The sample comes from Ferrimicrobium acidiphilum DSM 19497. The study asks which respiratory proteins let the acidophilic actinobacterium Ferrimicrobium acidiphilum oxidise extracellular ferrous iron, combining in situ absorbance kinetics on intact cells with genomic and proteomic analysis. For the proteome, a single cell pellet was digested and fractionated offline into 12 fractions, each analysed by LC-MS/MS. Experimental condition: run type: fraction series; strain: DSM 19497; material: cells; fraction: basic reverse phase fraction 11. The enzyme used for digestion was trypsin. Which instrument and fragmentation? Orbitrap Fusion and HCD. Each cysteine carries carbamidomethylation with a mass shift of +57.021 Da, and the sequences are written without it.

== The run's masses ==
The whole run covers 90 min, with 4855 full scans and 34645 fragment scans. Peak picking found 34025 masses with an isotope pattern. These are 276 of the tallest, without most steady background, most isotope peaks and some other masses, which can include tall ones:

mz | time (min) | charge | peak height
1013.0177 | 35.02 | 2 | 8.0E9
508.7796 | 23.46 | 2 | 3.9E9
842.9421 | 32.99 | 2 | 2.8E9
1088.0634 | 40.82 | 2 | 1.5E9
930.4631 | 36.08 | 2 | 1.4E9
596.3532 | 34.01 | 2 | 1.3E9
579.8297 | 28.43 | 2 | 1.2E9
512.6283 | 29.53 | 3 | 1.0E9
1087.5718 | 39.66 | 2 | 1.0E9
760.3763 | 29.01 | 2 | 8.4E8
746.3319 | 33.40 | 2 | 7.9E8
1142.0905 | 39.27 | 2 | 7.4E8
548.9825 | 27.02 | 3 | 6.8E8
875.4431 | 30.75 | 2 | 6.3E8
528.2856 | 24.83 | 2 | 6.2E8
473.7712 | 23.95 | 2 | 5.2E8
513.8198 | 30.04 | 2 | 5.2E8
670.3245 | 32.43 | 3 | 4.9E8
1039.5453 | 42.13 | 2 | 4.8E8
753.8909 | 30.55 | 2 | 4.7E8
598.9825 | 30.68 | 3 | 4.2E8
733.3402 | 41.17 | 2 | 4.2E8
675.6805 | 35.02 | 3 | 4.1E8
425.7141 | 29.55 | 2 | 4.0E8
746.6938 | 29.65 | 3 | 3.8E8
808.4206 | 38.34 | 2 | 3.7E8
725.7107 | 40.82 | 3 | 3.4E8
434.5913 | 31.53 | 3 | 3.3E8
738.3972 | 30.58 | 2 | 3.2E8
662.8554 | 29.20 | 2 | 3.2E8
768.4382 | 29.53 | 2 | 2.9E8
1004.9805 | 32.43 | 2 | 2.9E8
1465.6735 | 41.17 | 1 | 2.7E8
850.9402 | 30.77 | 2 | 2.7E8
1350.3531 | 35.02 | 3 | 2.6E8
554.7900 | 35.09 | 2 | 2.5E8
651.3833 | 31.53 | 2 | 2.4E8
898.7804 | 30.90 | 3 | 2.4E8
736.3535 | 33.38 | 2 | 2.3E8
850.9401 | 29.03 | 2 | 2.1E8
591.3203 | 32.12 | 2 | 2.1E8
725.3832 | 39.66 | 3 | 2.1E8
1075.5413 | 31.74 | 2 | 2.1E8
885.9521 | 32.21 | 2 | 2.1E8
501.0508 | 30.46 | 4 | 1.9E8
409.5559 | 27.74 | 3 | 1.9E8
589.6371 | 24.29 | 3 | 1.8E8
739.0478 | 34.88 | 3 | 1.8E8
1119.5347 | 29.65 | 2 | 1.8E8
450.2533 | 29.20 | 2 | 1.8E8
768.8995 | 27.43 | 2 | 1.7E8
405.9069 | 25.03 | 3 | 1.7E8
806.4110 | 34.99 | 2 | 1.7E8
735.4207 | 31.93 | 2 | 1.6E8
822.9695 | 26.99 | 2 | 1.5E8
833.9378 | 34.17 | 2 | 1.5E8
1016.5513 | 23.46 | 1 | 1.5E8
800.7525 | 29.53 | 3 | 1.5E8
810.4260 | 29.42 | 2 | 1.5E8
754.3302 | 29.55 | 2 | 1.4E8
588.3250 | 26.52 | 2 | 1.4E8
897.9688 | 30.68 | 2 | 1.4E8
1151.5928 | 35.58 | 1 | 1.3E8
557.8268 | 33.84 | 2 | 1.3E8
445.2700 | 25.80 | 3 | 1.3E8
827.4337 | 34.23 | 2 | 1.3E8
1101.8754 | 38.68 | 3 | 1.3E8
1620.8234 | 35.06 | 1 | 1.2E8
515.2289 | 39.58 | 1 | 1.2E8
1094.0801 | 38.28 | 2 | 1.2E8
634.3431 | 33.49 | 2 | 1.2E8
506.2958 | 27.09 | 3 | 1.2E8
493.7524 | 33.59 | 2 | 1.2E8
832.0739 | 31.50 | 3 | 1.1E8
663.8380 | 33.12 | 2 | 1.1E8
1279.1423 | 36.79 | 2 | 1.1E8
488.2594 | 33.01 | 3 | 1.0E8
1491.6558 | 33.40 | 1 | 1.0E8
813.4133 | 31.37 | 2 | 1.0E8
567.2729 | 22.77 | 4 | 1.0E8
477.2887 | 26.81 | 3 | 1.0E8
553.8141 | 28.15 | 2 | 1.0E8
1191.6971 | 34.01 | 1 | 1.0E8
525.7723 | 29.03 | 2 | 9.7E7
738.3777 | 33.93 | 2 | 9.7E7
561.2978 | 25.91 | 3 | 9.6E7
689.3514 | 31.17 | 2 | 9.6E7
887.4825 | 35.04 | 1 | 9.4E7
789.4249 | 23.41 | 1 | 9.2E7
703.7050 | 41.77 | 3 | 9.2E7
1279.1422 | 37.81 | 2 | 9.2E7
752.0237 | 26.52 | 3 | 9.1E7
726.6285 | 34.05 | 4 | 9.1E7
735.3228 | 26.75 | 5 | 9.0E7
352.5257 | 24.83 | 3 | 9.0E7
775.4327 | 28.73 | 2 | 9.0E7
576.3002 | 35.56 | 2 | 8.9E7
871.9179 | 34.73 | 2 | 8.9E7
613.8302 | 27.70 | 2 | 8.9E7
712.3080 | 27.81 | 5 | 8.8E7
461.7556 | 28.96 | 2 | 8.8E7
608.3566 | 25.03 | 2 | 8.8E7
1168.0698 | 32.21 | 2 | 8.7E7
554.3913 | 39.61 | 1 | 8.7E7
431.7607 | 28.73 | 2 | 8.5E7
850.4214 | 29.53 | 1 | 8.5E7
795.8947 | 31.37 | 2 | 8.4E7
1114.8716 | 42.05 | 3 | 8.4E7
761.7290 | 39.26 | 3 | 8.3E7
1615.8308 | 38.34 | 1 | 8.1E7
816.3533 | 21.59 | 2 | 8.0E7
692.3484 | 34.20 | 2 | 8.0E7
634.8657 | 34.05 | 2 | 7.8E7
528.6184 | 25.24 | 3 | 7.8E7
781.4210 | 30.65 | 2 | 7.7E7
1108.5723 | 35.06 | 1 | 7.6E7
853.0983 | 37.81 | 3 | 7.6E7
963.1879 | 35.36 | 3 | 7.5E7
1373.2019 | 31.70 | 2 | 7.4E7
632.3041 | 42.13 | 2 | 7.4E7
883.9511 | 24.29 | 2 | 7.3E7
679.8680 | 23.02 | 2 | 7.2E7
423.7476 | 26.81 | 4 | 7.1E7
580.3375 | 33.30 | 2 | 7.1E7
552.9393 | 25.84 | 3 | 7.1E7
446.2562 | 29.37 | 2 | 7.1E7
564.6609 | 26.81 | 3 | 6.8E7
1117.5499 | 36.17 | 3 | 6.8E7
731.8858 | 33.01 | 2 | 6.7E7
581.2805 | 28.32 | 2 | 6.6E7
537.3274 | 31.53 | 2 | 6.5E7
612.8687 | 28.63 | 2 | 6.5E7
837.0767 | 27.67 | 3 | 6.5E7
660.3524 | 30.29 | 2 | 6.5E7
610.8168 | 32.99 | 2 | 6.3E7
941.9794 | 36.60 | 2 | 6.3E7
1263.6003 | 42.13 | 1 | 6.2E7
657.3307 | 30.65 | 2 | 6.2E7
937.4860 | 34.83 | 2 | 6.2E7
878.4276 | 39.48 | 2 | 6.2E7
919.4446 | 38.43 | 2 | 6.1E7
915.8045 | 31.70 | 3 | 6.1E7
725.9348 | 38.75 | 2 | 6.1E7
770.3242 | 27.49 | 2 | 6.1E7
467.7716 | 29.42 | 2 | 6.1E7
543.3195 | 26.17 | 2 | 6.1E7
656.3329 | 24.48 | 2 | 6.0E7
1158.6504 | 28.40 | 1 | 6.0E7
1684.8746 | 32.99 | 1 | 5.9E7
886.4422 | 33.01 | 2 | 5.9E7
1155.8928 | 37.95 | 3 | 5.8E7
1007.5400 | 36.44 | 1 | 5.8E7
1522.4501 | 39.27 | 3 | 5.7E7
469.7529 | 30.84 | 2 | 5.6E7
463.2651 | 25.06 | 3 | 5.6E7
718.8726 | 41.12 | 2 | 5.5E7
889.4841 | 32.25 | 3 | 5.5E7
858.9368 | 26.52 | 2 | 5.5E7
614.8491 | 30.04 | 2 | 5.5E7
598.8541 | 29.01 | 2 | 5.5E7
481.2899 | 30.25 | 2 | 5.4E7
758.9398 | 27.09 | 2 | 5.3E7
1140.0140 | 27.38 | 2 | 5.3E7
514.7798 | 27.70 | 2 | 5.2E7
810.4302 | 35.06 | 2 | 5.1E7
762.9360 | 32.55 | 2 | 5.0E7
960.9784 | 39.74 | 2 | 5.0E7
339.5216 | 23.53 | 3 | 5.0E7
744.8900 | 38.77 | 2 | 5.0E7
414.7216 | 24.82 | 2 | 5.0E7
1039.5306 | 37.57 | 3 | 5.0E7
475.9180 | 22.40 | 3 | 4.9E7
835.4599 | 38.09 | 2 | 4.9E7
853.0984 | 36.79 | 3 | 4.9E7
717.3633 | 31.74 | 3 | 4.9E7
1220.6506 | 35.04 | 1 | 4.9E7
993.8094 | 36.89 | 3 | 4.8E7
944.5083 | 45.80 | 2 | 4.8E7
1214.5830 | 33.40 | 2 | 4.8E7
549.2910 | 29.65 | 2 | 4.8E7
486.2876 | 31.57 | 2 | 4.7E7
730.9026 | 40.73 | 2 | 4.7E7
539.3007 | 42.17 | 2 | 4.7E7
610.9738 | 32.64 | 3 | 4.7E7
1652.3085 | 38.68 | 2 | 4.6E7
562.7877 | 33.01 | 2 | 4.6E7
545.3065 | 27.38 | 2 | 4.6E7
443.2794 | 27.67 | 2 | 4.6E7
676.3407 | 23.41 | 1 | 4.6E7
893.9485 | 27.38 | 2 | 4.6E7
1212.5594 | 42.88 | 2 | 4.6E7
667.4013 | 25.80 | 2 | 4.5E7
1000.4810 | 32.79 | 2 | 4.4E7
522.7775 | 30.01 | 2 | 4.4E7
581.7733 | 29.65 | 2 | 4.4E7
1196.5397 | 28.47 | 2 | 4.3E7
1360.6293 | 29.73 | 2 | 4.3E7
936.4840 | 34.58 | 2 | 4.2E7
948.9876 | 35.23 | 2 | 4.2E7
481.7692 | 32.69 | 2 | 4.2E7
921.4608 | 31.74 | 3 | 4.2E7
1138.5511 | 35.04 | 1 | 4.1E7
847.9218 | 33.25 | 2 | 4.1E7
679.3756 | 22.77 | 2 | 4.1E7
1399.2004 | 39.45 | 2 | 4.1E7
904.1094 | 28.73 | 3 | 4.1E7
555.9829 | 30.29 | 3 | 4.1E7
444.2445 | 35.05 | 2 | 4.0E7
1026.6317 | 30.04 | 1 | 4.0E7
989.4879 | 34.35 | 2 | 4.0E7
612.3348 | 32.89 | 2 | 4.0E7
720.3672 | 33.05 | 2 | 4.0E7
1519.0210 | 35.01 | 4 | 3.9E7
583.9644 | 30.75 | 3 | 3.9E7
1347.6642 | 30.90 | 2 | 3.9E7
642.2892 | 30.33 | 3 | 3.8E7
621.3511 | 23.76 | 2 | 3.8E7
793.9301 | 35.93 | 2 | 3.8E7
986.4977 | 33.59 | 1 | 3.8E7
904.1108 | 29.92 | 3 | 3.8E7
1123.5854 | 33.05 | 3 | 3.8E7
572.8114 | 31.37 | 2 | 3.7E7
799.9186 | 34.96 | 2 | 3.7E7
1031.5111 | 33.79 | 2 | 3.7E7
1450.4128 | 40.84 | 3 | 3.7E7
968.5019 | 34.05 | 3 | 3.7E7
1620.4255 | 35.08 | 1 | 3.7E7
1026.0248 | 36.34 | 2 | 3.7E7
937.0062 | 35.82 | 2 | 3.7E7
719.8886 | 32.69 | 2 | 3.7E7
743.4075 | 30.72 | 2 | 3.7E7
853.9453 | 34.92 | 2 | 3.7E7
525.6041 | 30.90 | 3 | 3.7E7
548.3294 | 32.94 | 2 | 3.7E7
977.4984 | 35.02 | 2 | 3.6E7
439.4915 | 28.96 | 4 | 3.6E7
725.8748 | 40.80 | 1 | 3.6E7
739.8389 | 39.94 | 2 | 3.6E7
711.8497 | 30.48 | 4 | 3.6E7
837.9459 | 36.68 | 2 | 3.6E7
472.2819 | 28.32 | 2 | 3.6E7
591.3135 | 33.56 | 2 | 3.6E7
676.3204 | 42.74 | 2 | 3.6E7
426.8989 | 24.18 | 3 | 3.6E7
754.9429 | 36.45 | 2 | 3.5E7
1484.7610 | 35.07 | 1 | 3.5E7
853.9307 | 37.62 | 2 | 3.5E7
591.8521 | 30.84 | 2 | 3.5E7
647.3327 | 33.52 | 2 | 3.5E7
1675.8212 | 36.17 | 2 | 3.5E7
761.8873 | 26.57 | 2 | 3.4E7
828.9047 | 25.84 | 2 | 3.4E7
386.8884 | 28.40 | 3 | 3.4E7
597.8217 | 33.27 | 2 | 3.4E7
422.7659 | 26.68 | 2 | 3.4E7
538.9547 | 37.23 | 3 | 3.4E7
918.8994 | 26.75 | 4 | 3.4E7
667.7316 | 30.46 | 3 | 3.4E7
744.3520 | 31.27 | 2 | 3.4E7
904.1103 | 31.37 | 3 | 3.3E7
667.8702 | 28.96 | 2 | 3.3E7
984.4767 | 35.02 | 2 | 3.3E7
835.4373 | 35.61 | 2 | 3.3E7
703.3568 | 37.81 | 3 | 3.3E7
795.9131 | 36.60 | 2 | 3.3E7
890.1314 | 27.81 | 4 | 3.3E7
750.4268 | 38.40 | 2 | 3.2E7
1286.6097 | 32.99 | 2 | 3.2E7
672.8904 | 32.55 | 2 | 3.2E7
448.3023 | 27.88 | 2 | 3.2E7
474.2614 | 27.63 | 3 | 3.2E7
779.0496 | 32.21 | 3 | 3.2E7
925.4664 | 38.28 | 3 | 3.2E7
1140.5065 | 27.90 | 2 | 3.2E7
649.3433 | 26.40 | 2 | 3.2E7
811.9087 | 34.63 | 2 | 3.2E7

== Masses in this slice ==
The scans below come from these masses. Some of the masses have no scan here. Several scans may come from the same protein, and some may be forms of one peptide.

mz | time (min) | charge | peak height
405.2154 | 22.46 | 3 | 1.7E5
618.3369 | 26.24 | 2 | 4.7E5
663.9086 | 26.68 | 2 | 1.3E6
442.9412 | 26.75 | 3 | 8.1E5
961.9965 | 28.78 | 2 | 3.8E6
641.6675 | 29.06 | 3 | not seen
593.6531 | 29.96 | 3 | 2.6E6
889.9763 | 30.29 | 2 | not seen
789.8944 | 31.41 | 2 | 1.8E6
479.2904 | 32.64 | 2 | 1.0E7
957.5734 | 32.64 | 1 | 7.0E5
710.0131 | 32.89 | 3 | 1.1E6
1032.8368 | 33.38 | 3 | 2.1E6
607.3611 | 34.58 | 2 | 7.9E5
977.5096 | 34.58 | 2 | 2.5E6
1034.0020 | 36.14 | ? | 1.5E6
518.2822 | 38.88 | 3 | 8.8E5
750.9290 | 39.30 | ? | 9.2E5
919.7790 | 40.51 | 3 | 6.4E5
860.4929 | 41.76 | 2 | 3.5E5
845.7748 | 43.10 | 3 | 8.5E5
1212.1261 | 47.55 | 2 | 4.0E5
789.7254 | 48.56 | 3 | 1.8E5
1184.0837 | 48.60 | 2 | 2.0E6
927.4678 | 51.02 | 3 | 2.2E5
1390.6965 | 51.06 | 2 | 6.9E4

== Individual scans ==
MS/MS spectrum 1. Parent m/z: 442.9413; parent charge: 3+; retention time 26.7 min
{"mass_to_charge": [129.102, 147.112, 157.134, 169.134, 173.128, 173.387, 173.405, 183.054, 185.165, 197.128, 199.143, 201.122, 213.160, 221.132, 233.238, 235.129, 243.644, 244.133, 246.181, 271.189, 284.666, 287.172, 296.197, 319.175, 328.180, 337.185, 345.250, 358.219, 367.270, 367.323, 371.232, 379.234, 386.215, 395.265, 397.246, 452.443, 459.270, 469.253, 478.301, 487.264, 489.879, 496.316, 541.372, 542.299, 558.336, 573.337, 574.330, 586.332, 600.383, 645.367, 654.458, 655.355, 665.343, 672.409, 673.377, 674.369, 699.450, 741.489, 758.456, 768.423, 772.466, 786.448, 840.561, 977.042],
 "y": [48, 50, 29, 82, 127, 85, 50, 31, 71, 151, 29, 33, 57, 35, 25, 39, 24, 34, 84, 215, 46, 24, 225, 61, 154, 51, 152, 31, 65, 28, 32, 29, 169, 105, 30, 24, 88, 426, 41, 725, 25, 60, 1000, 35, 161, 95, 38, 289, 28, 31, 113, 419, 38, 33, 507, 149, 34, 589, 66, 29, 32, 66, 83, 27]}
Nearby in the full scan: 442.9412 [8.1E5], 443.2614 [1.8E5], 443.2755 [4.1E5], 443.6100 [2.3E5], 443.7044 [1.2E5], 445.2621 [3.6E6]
Proposed peptide: RGTATVSLPVVVK
Chance of being right: 99%
Other possibilities: nothing close
Interpreted peaks: y1 147.112 | y2 246.181 | y3 345.250 | y3^2+ 173.128 | y5 541.372 | y5^2+ 271.189 | y6 654.458 | y7 741.489 | y8 840.561 | b4 386.215 | b5 487.264 | b5^2+ 244.133 | b6 586.332 | b7^2+ 337.185 | b8 786.448 | y1-H2O 129.102 | b5-H2O 469.253 | b5-H2O^2+ 235.129 | b6-H2O^2+ 284.666 | b7-H2O 655.355 | b7-H2O^2+ 328.180 | a4 358.219 | a5 459.270 | a6 558.336 | a8 758.456 | int. PV-CO 169.134 | int. PV 197.128 | int. VV 199.143 | int. TV 201.122 | int. PVV 296.197 | int. PVVV 395.265 | int. VSLP 397.246

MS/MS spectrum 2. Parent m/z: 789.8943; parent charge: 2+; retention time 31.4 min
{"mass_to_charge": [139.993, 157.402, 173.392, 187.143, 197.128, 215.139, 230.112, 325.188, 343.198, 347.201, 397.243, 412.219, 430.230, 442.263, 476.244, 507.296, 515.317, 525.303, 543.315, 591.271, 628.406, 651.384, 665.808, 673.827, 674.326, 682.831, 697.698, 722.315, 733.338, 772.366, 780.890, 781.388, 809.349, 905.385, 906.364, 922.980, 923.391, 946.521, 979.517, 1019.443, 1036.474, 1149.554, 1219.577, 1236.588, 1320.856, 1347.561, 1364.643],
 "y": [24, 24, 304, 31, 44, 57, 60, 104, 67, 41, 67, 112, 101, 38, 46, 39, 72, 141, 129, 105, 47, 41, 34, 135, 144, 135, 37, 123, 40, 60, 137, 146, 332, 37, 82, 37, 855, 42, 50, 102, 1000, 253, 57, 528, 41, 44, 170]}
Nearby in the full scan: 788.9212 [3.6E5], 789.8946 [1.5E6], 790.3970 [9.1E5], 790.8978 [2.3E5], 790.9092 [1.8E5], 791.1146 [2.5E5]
Proposed peptide: LTQSLLNSMDEATR
Chance of being right: 99%
Other possibilities: nothing close
Interpreted peaks: y3 347.201 | y4 476.244 | y5 591.271 | y6 722.315 | y7 809.349 | y8 923.391 | y9 1036.474 | y10 1149.554 | y11 1236.588 | y12 1364.643 | y12^2+ 682.831 | b2 215.139 | b3 343.198 | b4 430.230 | b5 543.315 | y8-H2O 905.385 | y8-NH3 906.364 | y9-NH3 1019.443 | y11-NH3 1219.577 | y12-H2O^2+ 673.827 | b2-H2O 197.128 | b3-H2O 325.188 | b4-H2O 412.219 | b5-H2O 525.303 | a2 187.143 | a5 515.317 | precursor-H2O^2+ 780.890 | precursor-NH3^2+ 781.388 | int. TQ 230.112 | int. QSLL 442.263 | y12-H2O^2+ isotope 674.326

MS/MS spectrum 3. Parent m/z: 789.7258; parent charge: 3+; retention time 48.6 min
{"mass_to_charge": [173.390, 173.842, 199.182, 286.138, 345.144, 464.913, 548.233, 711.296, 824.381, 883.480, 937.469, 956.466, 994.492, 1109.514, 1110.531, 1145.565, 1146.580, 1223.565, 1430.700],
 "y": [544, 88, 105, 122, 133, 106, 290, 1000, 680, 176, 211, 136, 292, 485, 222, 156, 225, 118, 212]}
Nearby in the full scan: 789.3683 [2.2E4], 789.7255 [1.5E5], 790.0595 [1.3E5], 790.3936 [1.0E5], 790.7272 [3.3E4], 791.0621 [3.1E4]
Proposed peptide: ILETPESLFDIDGLLYDEER
Chance of being right: 90%
Other possibilities: nothing close
Interpreted peaks: y4 548.233 | y5 711.296 | y6 824.381 | y7 937.469 | y8 994.492 | y9 1109.514 | b8 883.480 | b13 1430.700 | a2 199.182

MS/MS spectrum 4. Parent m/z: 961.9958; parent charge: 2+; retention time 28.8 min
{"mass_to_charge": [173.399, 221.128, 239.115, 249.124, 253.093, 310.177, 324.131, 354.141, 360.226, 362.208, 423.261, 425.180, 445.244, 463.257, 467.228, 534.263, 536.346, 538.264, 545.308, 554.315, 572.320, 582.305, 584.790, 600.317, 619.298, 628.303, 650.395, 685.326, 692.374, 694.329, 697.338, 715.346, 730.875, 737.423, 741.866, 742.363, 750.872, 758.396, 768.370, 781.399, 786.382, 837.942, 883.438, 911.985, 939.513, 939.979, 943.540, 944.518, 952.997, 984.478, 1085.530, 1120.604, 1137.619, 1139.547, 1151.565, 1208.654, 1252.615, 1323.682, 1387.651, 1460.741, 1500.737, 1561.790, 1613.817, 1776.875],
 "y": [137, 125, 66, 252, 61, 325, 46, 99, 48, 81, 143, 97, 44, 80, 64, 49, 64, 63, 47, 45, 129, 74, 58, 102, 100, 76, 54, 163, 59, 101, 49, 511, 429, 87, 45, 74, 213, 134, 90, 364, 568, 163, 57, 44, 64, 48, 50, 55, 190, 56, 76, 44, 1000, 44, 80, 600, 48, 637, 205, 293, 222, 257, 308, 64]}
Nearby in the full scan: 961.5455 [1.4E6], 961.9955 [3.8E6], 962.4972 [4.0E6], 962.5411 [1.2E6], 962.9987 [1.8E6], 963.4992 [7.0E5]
Proposed peptide: TFITHDAPTTTSNLLYK
Chance of being right: 99%
Other possibilities: nothing close
Interpreted peaks: y2 310.177 | y3 423.261 | y4 536.346 | y5 650.395 | y6 737.423 | y8 939.513 | y10 1137.619 | y11 1208.654 | y12 1323.682 | y13 1460.741 | y13^2+ 730.875 | y14 1561.790 | y14^2+ 781.399 | y15^2+ 837.942 | b2 249.124 | b3 362.208 | b4 463.257 | b5 600.317 | b6 715.346 | b7 786.382 | b8 883.438 | b9 984.478 | b10 1085.530 | b13 1387.651 | b13^2+ 694.329 | b14 1500.737 | b14^2+ 750.872 | b15 1613.817 | b16 1776.875 | b4-H2O 445.244 | b5-H2O 582.305 | b6-H2O 697.338 | b7-H2O 768.370 | b10-H2O^2+ 534.263 | b11-H2O^2+ 584.790 | b12-H2O^2+ 628.303 | b13-H2O^2+ 685.326 | b14-H2O^2+ 741.866 | b14-NH3^2+ 742.363 | a2 221.128 | a5 572.320 | precursor-H2O^2+ 952.997 | int. TH 239.115 | int. HD 253.093 | int. HDA 324.131 | int. THD 354.141 | int. THDA 425.180 | int. ITHD 467.228

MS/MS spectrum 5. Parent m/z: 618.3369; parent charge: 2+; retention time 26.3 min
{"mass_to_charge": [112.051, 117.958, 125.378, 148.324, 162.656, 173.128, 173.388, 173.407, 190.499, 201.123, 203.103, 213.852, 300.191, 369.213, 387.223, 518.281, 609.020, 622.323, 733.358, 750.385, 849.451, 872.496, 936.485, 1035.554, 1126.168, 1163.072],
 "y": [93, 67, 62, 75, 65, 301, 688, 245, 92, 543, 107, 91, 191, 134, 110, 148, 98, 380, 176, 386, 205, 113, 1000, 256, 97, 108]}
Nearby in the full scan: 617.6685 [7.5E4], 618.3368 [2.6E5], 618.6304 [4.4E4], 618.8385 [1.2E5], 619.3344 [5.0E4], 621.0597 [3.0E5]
Proposed peptide: SLVSVQGSLAM[Oxidation]K
Chance of being right: 90%
Other possibilities: nothing close
Interpreted peaks: y6 622.323 | y7 750.385 | y8 849.451 | y9 936.485 | y10 1035.554 | y10^2+ 518.281 | b2 201.123 | b3 300.191 | b4 387.223 | y7-NH3 733.358 | b4-H2O 369.213 | a2 173.128

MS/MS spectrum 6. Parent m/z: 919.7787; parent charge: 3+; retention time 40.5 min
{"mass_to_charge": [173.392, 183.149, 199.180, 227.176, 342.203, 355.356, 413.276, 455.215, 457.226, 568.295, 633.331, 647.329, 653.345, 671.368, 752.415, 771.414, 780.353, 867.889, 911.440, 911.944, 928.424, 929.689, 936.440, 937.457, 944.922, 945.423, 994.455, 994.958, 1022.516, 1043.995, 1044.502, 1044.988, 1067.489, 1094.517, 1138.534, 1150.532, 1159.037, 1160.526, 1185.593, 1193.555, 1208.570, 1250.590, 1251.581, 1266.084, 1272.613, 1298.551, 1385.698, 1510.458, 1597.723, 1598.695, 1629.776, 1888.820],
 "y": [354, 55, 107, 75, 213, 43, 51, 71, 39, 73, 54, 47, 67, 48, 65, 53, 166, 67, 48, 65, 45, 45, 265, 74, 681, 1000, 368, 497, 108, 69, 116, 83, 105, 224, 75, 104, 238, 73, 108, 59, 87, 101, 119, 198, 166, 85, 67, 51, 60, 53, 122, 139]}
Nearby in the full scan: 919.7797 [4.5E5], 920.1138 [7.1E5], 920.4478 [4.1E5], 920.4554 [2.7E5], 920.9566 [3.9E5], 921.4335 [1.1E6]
Proposed peptide: LLDVETVVPGHGEICAMGVFDDVER
Chance of being right: 99%
Other possibilities: nothing close
Interpreted peaks: y6 780.353 | y8 936.440 | y9 1067.489 | y10 1138.534 | y11 1298.551 | y14 1597.723 | y15^2+ 867.889 | y17 1888.820 | y17^2+ 944.922 | y18^2+ 994.455 | y19^2+ 1043.995 | y20^2+ 1094.517 | y21^2+ 1159.037 | y22^2+ 1208.570 | y23^2+ 1266.084 | b2 227.176 | b3 342.203 | b6 671.368 | b17^2+ 911.440 | y21-NH3^2+ 1150.532 | b6-H2O 653.345 | b7-H2O 752.415 | a2 199.180 | b17^2+ isotope 911.944 | y17^2+ isotope 945.423 | y18^2+ isotope 994.958 | y19^2+ isotope 1044.502

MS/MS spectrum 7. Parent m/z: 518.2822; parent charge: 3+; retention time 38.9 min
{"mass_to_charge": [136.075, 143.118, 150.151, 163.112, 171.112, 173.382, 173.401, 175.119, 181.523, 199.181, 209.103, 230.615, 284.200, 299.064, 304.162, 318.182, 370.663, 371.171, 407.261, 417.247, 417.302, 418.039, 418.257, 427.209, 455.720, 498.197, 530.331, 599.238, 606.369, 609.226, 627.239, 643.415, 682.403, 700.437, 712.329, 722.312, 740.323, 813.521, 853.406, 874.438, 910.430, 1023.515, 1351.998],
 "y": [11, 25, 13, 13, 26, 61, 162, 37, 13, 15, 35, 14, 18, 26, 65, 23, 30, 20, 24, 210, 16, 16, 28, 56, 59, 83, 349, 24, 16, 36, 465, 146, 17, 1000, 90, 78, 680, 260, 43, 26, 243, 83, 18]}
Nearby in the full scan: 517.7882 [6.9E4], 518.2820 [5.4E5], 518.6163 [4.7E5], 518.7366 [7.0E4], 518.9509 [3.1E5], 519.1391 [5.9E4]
Proposed peptide: HASSDELLGLLLER
Chance of being right: 99%
Other possibilities: nothing close
Interpreted peaks: y1 175.119 | y2 304.162 | y3 417.247 | y4 530.331 | y5 643.415 | y6 700.437 | y7 813.521 | y7^2+ 407.261 | b2 209.103 | b5 498.197 | b6 627.239 | b7 740.323 | b7^2+ 370.663 | b8 853.406 | b8^2+ 427.209 | b9 910.430 | b9^2+ 455.720 | b10 1023.515 | b6-H2O 609.226 | b7-H2O 722.312 | a7 712.329 | int. LG-CO 143.118 | int. LG 171.112 | int. LLG 284.200

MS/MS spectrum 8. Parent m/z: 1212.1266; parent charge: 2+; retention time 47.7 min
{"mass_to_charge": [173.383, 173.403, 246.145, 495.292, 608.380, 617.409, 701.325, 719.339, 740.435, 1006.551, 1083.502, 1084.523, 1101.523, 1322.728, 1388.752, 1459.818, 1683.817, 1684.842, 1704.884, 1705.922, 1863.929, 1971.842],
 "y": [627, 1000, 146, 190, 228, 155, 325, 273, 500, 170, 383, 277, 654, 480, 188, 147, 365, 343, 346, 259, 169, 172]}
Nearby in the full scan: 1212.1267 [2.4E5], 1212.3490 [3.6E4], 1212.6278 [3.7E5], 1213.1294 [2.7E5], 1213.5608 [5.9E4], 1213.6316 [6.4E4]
Proposed peptide: GDFQIGTPEGVPLGSDIPVNLAIN
Chance of being right: 60%
Other possibilities: nothing close
Interpreted peaks: y2 246.145 | y7 740.435 | y13 1322.728 | y17 1704.884 | b7 719.339 | b11 1101.523 | b17 1683.817 | b7-H2O 701.325 | b11-H2O 1083.502 | int. PVNLA 495.292 | int. PVNLAI 608.380

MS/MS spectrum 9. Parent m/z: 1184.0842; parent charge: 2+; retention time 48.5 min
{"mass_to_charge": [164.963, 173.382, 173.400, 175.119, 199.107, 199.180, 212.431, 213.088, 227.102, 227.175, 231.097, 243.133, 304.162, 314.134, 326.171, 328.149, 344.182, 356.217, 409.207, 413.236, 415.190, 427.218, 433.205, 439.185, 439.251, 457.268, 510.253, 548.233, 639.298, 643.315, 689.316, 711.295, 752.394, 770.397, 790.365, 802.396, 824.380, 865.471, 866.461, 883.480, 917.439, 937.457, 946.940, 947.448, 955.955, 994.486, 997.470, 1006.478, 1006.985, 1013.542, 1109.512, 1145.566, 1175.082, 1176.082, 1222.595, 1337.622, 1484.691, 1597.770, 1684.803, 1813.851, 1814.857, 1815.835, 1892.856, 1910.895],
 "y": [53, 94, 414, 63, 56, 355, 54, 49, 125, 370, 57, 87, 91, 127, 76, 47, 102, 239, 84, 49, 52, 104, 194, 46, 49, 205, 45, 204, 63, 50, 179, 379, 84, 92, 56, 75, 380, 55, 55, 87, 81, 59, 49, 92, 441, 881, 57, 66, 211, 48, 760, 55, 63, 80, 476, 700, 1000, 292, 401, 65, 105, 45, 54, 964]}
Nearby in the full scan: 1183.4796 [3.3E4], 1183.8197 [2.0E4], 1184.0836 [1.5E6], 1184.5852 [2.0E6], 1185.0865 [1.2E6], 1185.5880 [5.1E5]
Same neutral mass as scan 3, in a different charge state and at about the same time. Recurring here: scan 3's b8, y4, y5, y6, y7, y8 and y9.
Proposed peptide: ILETPESLFDIDGLLYDEER
Chance of being right: 99%
Other possibilities: nothing close
Interpreted peaks: y1 175.119 | y2 304.162 | y3 433.205 | y4 548.233 | y5 711.295 | y6 824.380 | y7 937.457 | y8 994.486 | y9 1109.512 | y10 1222.595 | y11 1337.622 | y12 1484.691 | y13 1597.770 | y14 1684.803 | y15 1813.851 | y16 1910.895 | y16^2+ 955.955 | y17^2+ 1006.478 | b2 227.175 | b3 356.217 | b4 457.268 | b7 770.397 | b8 883.480 | b10 1145.566 | y3-H2O 415.190 | y16-H2O^2+ 946.940 | y16-NH3^2+ 947.448 | y17-H2O^2+ 997.470 | b4-H2O 439.251 | b8-H2O 865.471 | a2 199.180 | precursor-H2O^2+ 1175.082 | int. TP 199.107 | int. ET-H2O 213.088 | int. PE 227.102 | int. ET 231.097 | int. LE 243.133 | int. PES 314.134 | int. LET-H2O 326.171 | int. ETP 328.149 | int. LET 344.182 | int. PESL 427.218 | int. PESLFD 689.316 | y15 isotope 1814.857

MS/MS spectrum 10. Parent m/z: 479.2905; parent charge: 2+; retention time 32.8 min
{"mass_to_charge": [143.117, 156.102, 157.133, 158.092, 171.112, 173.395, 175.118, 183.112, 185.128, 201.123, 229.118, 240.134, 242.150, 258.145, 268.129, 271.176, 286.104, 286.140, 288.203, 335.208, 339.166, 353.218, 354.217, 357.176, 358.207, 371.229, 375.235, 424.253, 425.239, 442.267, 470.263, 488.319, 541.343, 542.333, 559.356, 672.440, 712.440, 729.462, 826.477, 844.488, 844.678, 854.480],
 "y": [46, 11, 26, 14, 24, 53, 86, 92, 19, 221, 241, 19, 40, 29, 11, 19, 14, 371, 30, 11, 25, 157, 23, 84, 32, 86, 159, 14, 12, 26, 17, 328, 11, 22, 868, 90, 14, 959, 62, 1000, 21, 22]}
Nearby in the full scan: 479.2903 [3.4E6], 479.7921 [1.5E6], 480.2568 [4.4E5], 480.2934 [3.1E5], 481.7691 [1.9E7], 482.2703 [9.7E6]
Proposed peptide: IDGLALSLR
Chance of being right: 99%
Other possibilities: nothing close
Interpreted peaks: y1 175.118 | y2 288.203 | y3 375.235 | y4 488.319 | y5 559.356 | y6 672.440 | y7 729.462 | y8 844.488 | b2 229.118 | b3 286.140 | b5 470.263 | y1-NH3 158.092 | y2-NH3 271.176 | y3-NH3 358.207 | y5-H2O 541.343 | y5-NH3 542.333 | y7-NH3 712.440 | y8-H2O 826.477 | b3-H2O 268.129 | a2 201.123 | a3 258.145 | a5 442.267 | int. GL-CO 143.117 | int. LA-CO 157.133 | int. GL 171.112 | int. LA 185.128 | int. GLA 242.150 | int. DGLA 357.176

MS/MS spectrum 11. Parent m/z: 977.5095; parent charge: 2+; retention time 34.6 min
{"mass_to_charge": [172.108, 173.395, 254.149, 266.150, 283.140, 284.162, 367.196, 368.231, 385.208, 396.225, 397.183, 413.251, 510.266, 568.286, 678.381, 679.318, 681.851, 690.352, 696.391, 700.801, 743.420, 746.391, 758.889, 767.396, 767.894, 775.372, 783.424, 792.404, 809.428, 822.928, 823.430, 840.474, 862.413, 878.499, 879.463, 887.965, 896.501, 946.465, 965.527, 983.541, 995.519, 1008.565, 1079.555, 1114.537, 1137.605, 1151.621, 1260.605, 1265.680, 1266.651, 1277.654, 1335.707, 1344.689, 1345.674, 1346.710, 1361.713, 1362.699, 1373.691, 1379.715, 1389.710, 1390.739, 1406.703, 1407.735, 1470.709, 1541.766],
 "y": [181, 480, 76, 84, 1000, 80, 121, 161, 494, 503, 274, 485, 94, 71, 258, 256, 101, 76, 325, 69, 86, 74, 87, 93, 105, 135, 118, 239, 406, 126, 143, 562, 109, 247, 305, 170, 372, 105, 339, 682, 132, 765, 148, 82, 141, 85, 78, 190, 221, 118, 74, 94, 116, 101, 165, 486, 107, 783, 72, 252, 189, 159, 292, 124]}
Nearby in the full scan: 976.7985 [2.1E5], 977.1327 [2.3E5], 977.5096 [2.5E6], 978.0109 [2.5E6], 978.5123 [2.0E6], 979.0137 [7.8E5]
Proposed peptide: GLTLVGM[Oxidation]EEPAPPPGFVAR
Chance of being right: 90%
Other possibilities: nothing close
Interpreted peaks: y7 743.420 | y8 840.474 | y10 1008.565 | y11 1137.605 | y12 1266.651 | y14 1470.709 | b9 946.465 | b11 1114.537 | y14-CH4SO 1406.703 | b3-H2O 254.149

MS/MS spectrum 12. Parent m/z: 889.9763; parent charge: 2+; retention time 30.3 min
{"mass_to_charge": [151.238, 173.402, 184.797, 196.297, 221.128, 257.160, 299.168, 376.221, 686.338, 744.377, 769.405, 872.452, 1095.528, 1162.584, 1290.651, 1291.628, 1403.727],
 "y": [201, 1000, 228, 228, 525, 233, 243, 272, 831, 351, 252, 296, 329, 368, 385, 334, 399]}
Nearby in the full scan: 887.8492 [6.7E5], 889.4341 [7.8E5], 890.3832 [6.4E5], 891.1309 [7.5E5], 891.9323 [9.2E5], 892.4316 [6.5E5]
Proposed peptide: IQFDRPIAGYQ[Deamidated]LTQK
Chance of being right: 30%
Other possibilities: IQ[Deamidated]FDRPIAGYQLTQK (5%)
Interpreted peaks, taking the likeliest candidate: y3 376.221 | y13^2+ 769.405 | b11 1290.651 | b12 1403.727 | y2-H2O 257.160 | b13-NH3^2+ 744.377

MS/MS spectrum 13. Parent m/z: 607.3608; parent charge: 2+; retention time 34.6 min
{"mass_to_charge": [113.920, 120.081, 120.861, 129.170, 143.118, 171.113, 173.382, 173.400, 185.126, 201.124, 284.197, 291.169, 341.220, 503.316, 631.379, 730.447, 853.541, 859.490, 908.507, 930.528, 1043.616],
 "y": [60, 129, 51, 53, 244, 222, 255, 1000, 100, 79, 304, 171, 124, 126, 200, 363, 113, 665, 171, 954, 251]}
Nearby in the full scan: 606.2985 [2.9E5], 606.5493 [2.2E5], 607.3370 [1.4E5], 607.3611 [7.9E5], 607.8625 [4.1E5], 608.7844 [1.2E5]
Proposed peptide: GLLAQ[Deamidated]VQLVGSK
Chance of being right: 99%
Other possibilities: nothing close
Interpreted peaks: y3 291.169 | y5 503.316 | y6 631.379 | y7 730.447 | y8 859.490 | y9 930.528 | y10 1043.616 | b2 171.113 | b3 284.197 | a2 143.118 | int. VQL 341.220

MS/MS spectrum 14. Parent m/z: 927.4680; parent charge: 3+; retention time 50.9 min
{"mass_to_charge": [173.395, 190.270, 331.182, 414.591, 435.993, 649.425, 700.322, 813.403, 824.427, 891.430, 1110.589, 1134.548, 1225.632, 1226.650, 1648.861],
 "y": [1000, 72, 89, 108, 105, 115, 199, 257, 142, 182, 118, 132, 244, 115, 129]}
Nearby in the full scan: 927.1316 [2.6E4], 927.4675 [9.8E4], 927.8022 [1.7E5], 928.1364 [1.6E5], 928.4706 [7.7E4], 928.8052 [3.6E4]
Proposed peptide: SLQSFEQAIEPDPLDALLLTYSSDK
Chance of being right: 90%
Other possibilities: nothing close
Interpreted peaks: y6 700.322 | y7 813.403 | y10 1110.589 | y11 1225.632 | y15^2+ 824.427 | b8 891.430

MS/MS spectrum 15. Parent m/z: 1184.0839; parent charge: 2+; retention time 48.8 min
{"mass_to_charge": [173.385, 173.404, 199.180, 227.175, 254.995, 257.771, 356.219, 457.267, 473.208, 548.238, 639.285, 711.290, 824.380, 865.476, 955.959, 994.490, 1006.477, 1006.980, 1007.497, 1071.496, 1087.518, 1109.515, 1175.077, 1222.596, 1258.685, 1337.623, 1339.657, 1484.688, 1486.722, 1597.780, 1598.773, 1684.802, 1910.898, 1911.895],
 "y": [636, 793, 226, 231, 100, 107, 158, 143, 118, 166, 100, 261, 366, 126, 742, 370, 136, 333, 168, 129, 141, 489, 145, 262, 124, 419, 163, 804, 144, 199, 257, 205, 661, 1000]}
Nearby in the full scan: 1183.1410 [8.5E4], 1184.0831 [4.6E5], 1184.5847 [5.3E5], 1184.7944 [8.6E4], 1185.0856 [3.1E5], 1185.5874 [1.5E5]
Same precursor as scan 9 and at about the same time. Recurring here: scan 9's y10, y11, y12, y13, y14, y16, y16^2+ and y17^2+.
Proposed peptide: ILETPESLFDIDGLLYDEER
Chance of being right: 99%
Other possibilities: nothing close
Interpreted peaks: y4 548.238 | y5 711.290 | y6 824.380 | y8 994.490 | y9 1109.515 | y10 1222.596 | y11 1337.623 | y12 1484.688 | y13 1597.780 | y14 1684.802 | y16 1910.898 | y16^2+ 955.959 | y17^2+ 1006.477 | b2 227.175 | b3 356.219 | b4 457.267 | b8-H2O 865.476 | a2 199.180 | precursor-H2O^2+ 1175.077 | y13 isotope 1598.773 | y16 isotope 1911.895

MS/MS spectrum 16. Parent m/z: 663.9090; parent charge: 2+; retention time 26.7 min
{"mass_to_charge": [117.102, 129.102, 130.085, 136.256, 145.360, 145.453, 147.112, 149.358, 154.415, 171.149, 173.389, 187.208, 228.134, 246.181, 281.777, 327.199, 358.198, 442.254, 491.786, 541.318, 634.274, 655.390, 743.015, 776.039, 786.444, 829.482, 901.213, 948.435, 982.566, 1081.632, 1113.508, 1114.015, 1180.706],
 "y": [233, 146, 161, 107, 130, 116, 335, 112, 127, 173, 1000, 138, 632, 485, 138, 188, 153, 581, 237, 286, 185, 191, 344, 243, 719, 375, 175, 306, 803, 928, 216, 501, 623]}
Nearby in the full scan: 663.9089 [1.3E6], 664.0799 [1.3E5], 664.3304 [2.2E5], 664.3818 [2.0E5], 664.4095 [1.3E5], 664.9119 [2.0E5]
Same neutral mass as scan 1, at another charge and at about the same time. The peaks in common include that scan's b8, y1 and y2.
Proposed peptide: RGTATVSLPVVVK
Chance of being right: 90%
Other possibilities: nothing close
Interpreted peaks: y1 147.112 | y2 246.181 | b8 786.444 | b9^2+ 442.254 | b10 982.566 | b10^2+ 491.786 | b11 1081.632 | b11^2+ 541.318 | b12 1180.706 | y1-H2O 129.102 | y1-NH3 130.085 | precursor-NH3^2+ 655.390

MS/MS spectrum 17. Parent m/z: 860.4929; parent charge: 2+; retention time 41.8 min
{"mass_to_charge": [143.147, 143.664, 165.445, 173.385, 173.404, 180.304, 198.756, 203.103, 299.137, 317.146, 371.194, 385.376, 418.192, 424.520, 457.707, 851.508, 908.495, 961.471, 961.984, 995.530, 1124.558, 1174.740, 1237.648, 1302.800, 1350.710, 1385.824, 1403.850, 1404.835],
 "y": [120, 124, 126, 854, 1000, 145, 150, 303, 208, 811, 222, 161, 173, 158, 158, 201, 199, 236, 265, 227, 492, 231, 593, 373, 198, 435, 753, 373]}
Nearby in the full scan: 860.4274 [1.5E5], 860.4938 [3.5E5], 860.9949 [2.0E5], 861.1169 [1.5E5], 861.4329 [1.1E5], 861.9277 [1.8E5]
Proposed peptide: FLLLLNHPILQTPGSG
Chance of being right: 90%
Other possibilities: nothing close
Interpreted peaks: y4 317.146 | y5 418.192 | b7 851.508 | b10 1174.740 | b11 1302.800 | b12 1403.850 | y4-H2O 299.137 | b12-H2O 1385.824

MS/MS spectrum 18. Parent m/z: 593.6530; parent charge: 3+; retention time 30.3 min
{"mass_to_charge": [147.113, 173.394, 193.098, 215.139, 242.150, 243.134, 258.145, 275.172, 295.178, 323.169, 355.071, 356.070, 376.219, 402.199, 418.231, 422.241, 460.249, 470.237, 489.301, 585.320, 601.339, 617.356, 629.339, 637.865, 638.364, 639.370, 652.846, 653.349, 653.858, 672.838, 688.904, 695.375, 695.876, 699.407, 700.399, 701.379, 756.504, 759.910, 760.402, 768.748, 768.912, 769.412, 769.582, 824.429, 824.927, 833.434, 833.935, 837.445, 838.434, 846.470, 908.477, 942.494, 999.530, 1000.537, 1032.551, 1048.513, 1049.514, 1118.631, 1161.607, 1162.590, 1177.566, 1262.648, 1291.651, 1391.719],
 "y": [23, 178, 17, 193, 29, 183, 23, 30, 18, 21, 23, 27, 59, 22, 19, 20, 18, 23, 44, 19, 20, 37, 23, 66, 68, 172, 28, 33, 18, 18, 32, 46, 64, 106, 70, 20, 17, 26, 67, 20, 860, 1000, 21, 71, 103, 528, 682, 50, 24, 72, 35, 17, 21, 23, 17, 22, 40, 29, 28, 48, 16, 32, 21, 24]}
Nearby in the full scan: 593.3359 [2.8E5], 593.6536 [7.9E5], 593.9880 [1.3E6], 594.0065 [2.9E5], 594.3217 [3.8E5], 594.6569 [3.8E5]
Proposed peptide: IQ[Deamidated]FDRPIAGYQLTQK
Chance of being right: 99%
Other possibilities: nothing close
Interpreted peaks: y1 147.113 | y2 275.172 | y3 376.219 | y4 489.301 | y5 617.356 | y7 837.445 | y8 908.477 | y10 1118.631 | y11^2+ 637.865 | y12^2+ 695.375 | y13^2+ 768.912 | y14^2+ 833.434 | b2 243.134 | b8 942.494 | b9 999.530 | b10 1162.590 | y2-NH3 258.145 | y13-H2O^2+ 759.910 | y13-NH3^2+ 760.402 | y14-H2O^2+ 824.429 | y14-NH3^2+ 824.927 | a2 215.139 | int. QL 242.150 | y11^2+ isotope 638.364 | y12^2+ isotope 695.876 | y13^2+ isotope 769.412 | y14^2+ isotope 833.935 | b9 isotope 1000.537

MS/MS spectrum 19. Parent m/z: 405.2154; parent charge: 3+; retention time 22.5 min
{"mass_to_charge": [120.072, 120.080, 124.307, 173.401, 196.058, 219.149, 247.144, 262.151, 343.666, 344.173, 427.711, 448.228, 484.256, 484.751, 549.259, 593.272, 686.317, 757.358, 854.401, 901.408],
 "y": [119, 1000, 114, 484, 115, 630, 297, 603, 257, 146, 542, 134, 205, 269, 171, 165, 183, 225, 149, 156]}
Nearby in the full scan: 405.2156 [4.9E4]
Proposed peptide: FVLPAHTADSR
Chance of being right: 99%
Other possibilities: nothing close
Interpreted peaks: y2 262.151 | y5 549.259 | y6 686.317 | y6^2+ 343.666 | y7 757.358 | y8 854.401 | y8^2+ 427.711 | y9^2+ 484.256 | b2 247.144 | a2 219.149 | imm. F 120.080

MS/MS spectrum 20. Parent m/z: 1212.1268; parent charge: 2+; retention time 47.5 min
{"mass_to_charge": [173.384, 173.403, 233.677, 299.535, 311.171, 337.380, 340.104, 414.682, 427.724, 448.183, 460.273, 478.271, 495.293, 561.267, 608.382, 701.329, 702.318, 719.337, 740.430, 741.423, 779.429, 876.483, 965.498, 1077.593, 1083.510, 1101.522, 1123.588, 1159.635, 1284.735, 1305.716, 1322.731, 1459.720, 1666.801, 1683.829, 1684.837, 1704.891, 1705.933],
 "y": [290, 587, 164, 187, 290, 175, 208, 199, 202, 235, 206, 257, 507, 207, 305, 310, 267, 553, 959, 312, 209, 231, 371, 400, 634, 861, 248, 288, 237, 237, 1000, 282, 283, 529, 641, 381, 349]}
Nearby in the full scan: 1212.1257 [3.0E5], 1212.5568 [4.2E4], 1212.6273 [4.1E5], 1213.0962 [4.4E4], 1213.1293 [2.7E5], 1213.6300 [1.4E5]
Proposed peptide: GDFQIGTPEGVPLGSDIPVNLAIN
Chance of being right: 60%
Other possibilities: nothing close
Interpreted peaks: y7 740.430 | y13 1322.731 | b4 448.183 | b5 561.267 | b7 719.337 | b11 1101.522 | b17 1683.829 | y13-NH3 1305.716 | b7-H2O 701.329 | b11-H2O 1083.510 | b17-NH3 1666.801 | int. PVN 311.171 | int. PVNLA 495.293 | b17 isotope 1684.837

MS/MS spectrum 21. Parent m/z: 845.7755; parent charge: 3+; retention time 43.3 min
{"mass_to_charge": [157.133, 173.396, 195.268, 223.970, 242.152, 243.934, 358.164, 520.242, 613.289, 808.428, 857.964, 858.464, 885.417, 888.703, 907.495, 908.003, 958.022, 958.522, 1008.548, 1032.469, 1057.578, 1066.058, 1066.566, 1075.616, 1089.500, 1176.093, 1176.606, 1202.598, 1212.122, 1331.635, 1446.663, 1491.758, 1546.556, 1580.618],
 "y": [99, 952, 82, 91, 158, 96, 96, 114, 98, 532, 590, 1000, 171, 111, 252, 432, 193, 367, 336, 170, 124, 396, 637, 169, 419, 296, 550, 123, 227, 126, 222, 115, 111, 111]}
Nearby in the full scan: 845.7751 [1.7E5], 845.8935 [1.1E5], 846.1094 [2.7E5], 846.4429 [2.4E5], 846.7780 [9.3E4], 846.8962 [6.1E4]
Proposed peptide: IAGYDTTVVGVFPDEVLDVVDRR
Chance of being right: 90%
Other possibilities: nothing close
Interpreted peaks: y14^2+ 808.428 | y15^2+ 857.964 | y16^2+ 907.495 | y17^2+ 958.022 | y18^2+ 1008.548 | y19^2+ 1066.058 | y21^2+ 1176.093 | b3 242.152 | b5 520.242 | a2 157.133 | y15^2+ isotope 858.464 | y16^2+ isotope 908.003 | y17^2+ isotope 958.522 | y19^2+ isotope 1066.566
Apparently also in the isolation window: LMDELGFFEEAAYR (2+), giving y7 885.417 | y9 1089.500 | y11 1331.635 | y12 1446.663

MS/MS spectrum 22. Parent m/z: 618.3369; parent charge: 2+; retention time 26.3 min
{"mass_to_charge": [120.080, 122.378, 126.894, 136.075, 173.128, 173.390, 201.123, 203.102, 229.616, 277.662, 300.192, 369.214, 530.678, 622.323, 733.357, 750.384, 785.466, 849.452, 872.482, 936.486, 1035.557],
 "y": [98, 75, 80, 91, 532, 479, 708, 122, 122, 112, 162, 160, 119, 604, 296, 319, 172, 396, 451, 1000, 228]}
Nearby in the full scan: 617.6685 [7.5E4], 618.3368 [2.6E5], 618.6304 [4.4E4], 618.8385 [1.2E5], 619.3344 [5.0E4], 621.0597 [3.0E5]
The same precursor as scan 5 and at about the same time. Shared peaks include scan 5's b2, b3, y6, y7, y8, y9 and y10.
Proposed peptide: SLVSVQGSLAM[Oxidation]K
Chance of being right: 90%
Other possibilities: nothing close
Interpreted peaks: y6 622.323 | y7 750.384 | y8 849.452 | y9 936.486 | y10 1035.557 | b2 201.123 | b3 300.192 | y7-NH3 733.357 | y9-CH4SO 872.482 | b4-H2O 369.214 | a2 173.128

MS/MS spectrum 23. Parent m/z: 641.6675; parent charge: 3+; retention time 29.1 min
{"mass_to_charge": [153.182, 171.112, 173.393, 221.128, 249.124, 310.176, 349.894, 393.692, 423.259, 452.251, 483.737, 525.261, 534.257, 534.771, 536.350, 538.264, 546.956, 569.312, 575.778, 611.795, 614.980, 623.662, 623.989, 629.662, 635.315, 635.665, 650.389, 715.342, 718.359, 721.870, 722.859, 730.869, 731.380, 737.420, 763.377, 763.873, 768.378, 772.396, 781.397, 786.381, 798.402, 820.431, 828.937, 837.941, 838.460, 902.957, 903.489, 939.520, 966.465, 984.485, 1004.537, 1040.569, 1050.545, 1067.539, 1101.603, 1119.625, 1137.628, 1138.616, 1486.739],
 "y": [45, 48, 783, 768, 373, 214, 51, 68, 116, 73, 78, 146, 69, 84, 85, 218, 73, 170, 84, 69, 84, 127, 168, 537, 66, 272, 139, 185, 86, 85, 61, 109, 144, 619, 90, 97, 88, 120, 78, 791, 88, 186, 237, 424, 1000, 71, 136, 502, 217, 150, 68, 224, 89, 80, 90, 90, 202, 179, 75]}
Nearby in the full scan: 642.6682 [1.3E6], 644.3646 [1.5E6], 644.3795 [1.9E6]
The same neutral mass as scan 4, at another charge and at about the same time. The peaks in common include that scan's y4, y5, y6, y8, y10, y13^2+, y14^2+ and y15^2+.
Proposed peptide: TFITHDAPTTTSNLLYK
Chance of being right: 99%
Other possibilities: nothing close
Interpreted peaks: y2 310.176 | y3 423.259 | y4 536.350 | y5 650.389 | y6 737.420 | y7 838.460 | y8 939.520 | y9 1040.569 | y10 1137.628 | y10^2+ 569.312 | y13^2+ 730.869 | y14^2+ 781.397 | y15^2+ 837.941 | b2 249.124 | b6 715.342 | b7 786.381 | b7^2+ 393.692 | b9 984.485 | y10-H2O 1119.625 | y13-H2O^2+ 721.870 | y14-H2O^2+ 772.396 | y15-H2O^2+ 828.937 | y16-NH3^2+ 902.957 | b7-H2O 768.378 | b9-H2O 966.465 | b9-H2O^2+ 483.737 | b10-H2O^2+ 534.257 | b15-H2O^2+ 798.402 | a2 221.128 | precursor-H2O^3+ 635.665

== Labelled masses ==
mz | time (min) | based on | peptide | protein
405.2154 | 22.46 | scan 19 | FVLPAHTADSR | N-glycosyltransferase (A0A0D8FY92)
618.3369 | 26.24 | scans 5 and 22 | SLVSVQGSLAM[Oxidation]K | mmgC4
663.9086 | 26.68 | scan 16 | RGTATVSLPVVVK | Uncharacterized protein (A0A0D8FT46)
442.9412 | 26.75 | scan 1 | RGTATVSLPVVVK | Uncharacterized protein (A0A0D8FT46)
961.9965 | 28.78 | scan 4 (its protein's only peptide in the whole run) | TFITHDAPTTTSNLLYK | sufD (rests on one peptide)
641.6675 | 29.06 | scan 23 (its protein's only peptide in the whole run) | TFITHDAPTTTSNLLYK | sufD (rests on one peptide)
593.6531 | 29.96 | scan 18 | IQ[Deamidated]FDRPIAGYQLTQK | mmgC4
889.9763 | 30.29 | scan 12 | IQFDRPIAGYQ[Deamidated]LTQK (only a guess) | mmgC4, if the peptide is right
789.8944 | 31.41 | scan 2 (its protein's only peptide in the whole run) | LTQSLLNSMDEATR | VWFA domain-containing protein (A0A0D8FTX2) (rests on one peptide)
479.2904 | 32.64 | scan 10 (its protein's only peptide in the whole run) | IDGLALSLR | ligA (rests on one peptide)
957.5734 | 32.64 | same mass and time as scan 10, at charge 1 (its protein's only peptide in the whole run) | IDGLALSLR | ligA (rests on one peptide)
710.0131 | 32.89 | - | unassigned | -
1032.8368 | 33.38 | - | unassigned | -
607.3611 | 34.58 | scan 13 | GLLAQ[Deamidated]VQLVGSK | Uncharacterized protein (A0A0D8FT46)
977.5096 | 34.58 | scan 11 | GLTLVGM[Oxidation]EEPAPPPGFVAR | ubiE2
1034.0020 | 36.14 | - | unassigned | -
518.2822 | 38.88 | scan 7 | HASSDELLGLLLER | N-glycosyltransferase (A0A0D8FY92)
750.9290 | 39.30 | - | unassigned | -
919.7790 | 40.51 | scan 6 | LLDVETVVPGHGEICAMGVFDDVER | gloB3
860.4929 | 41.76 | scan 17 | FLLLLNHPILQTPGSG | ubiE2
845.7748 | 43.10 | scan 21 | IAGYDTTVVGVFPDEVLDVVDRR | N-glycosyltransferase (A0A0D8FY92)
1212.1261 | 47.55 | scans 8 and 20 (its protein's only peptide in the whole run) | GDFQIGTPEGVPLGSDIPVNLAIN (uncertain) | Uncharacterized protein (A0A0D8FYK0), if the peptide is right (rests on one peptide)
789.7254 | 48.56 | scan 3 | ILETPESLFDIDGLLYDEER | mmgC4
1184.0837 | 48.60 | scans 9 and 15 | ILETPESLFDIDGLLYDEER | mmgC4
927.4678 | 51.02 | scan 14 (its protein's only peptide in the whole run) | SLQSFEQAIEPDPLDALLLTYSSDK | Uncharacterized protein (A0A0D8FXL0) (rests on one peptide)
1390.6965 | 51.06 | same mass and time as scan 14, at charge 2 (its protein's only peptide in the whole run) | SLQSFEQAIEPDPLDALLLTYSSDK | Uncharacterized protein (A0A0D8FXL0) (rests on one peptide)

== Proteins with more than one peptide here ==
- Scans 1, 13 and 16: 2 peptides of Uncharacterized protein (FEAC_18150, A0A0D8FT46). These scans cover residues 475-486 and 534-546 of its 609 residues.
- Scans 3, 5, 9, 15, 18 and 22: 3 peptides of Acyl-CoA dehydrogenase (mmgC4, A0A0D8FS98). These scans cover residues 4-23, 98-109 and 276-290 of its 391 residues. Scan 12 may belong here too.
- Scans 7, 19 and 21: 3 peptides of N-glycosyltransferase (FEAC_09540, A0A0D8FY92). These scans cover residues 183-219 and 367-377 of its 1240 residues.
- Scans 11 and 17: 2 peptides of Ubiquinone/menaquinone biosynthesis C-methyltransferase UbiE (ubiE2, A0A0D8FUA6). These scans cover residues 145-160 and 211-229 of its 251 residues.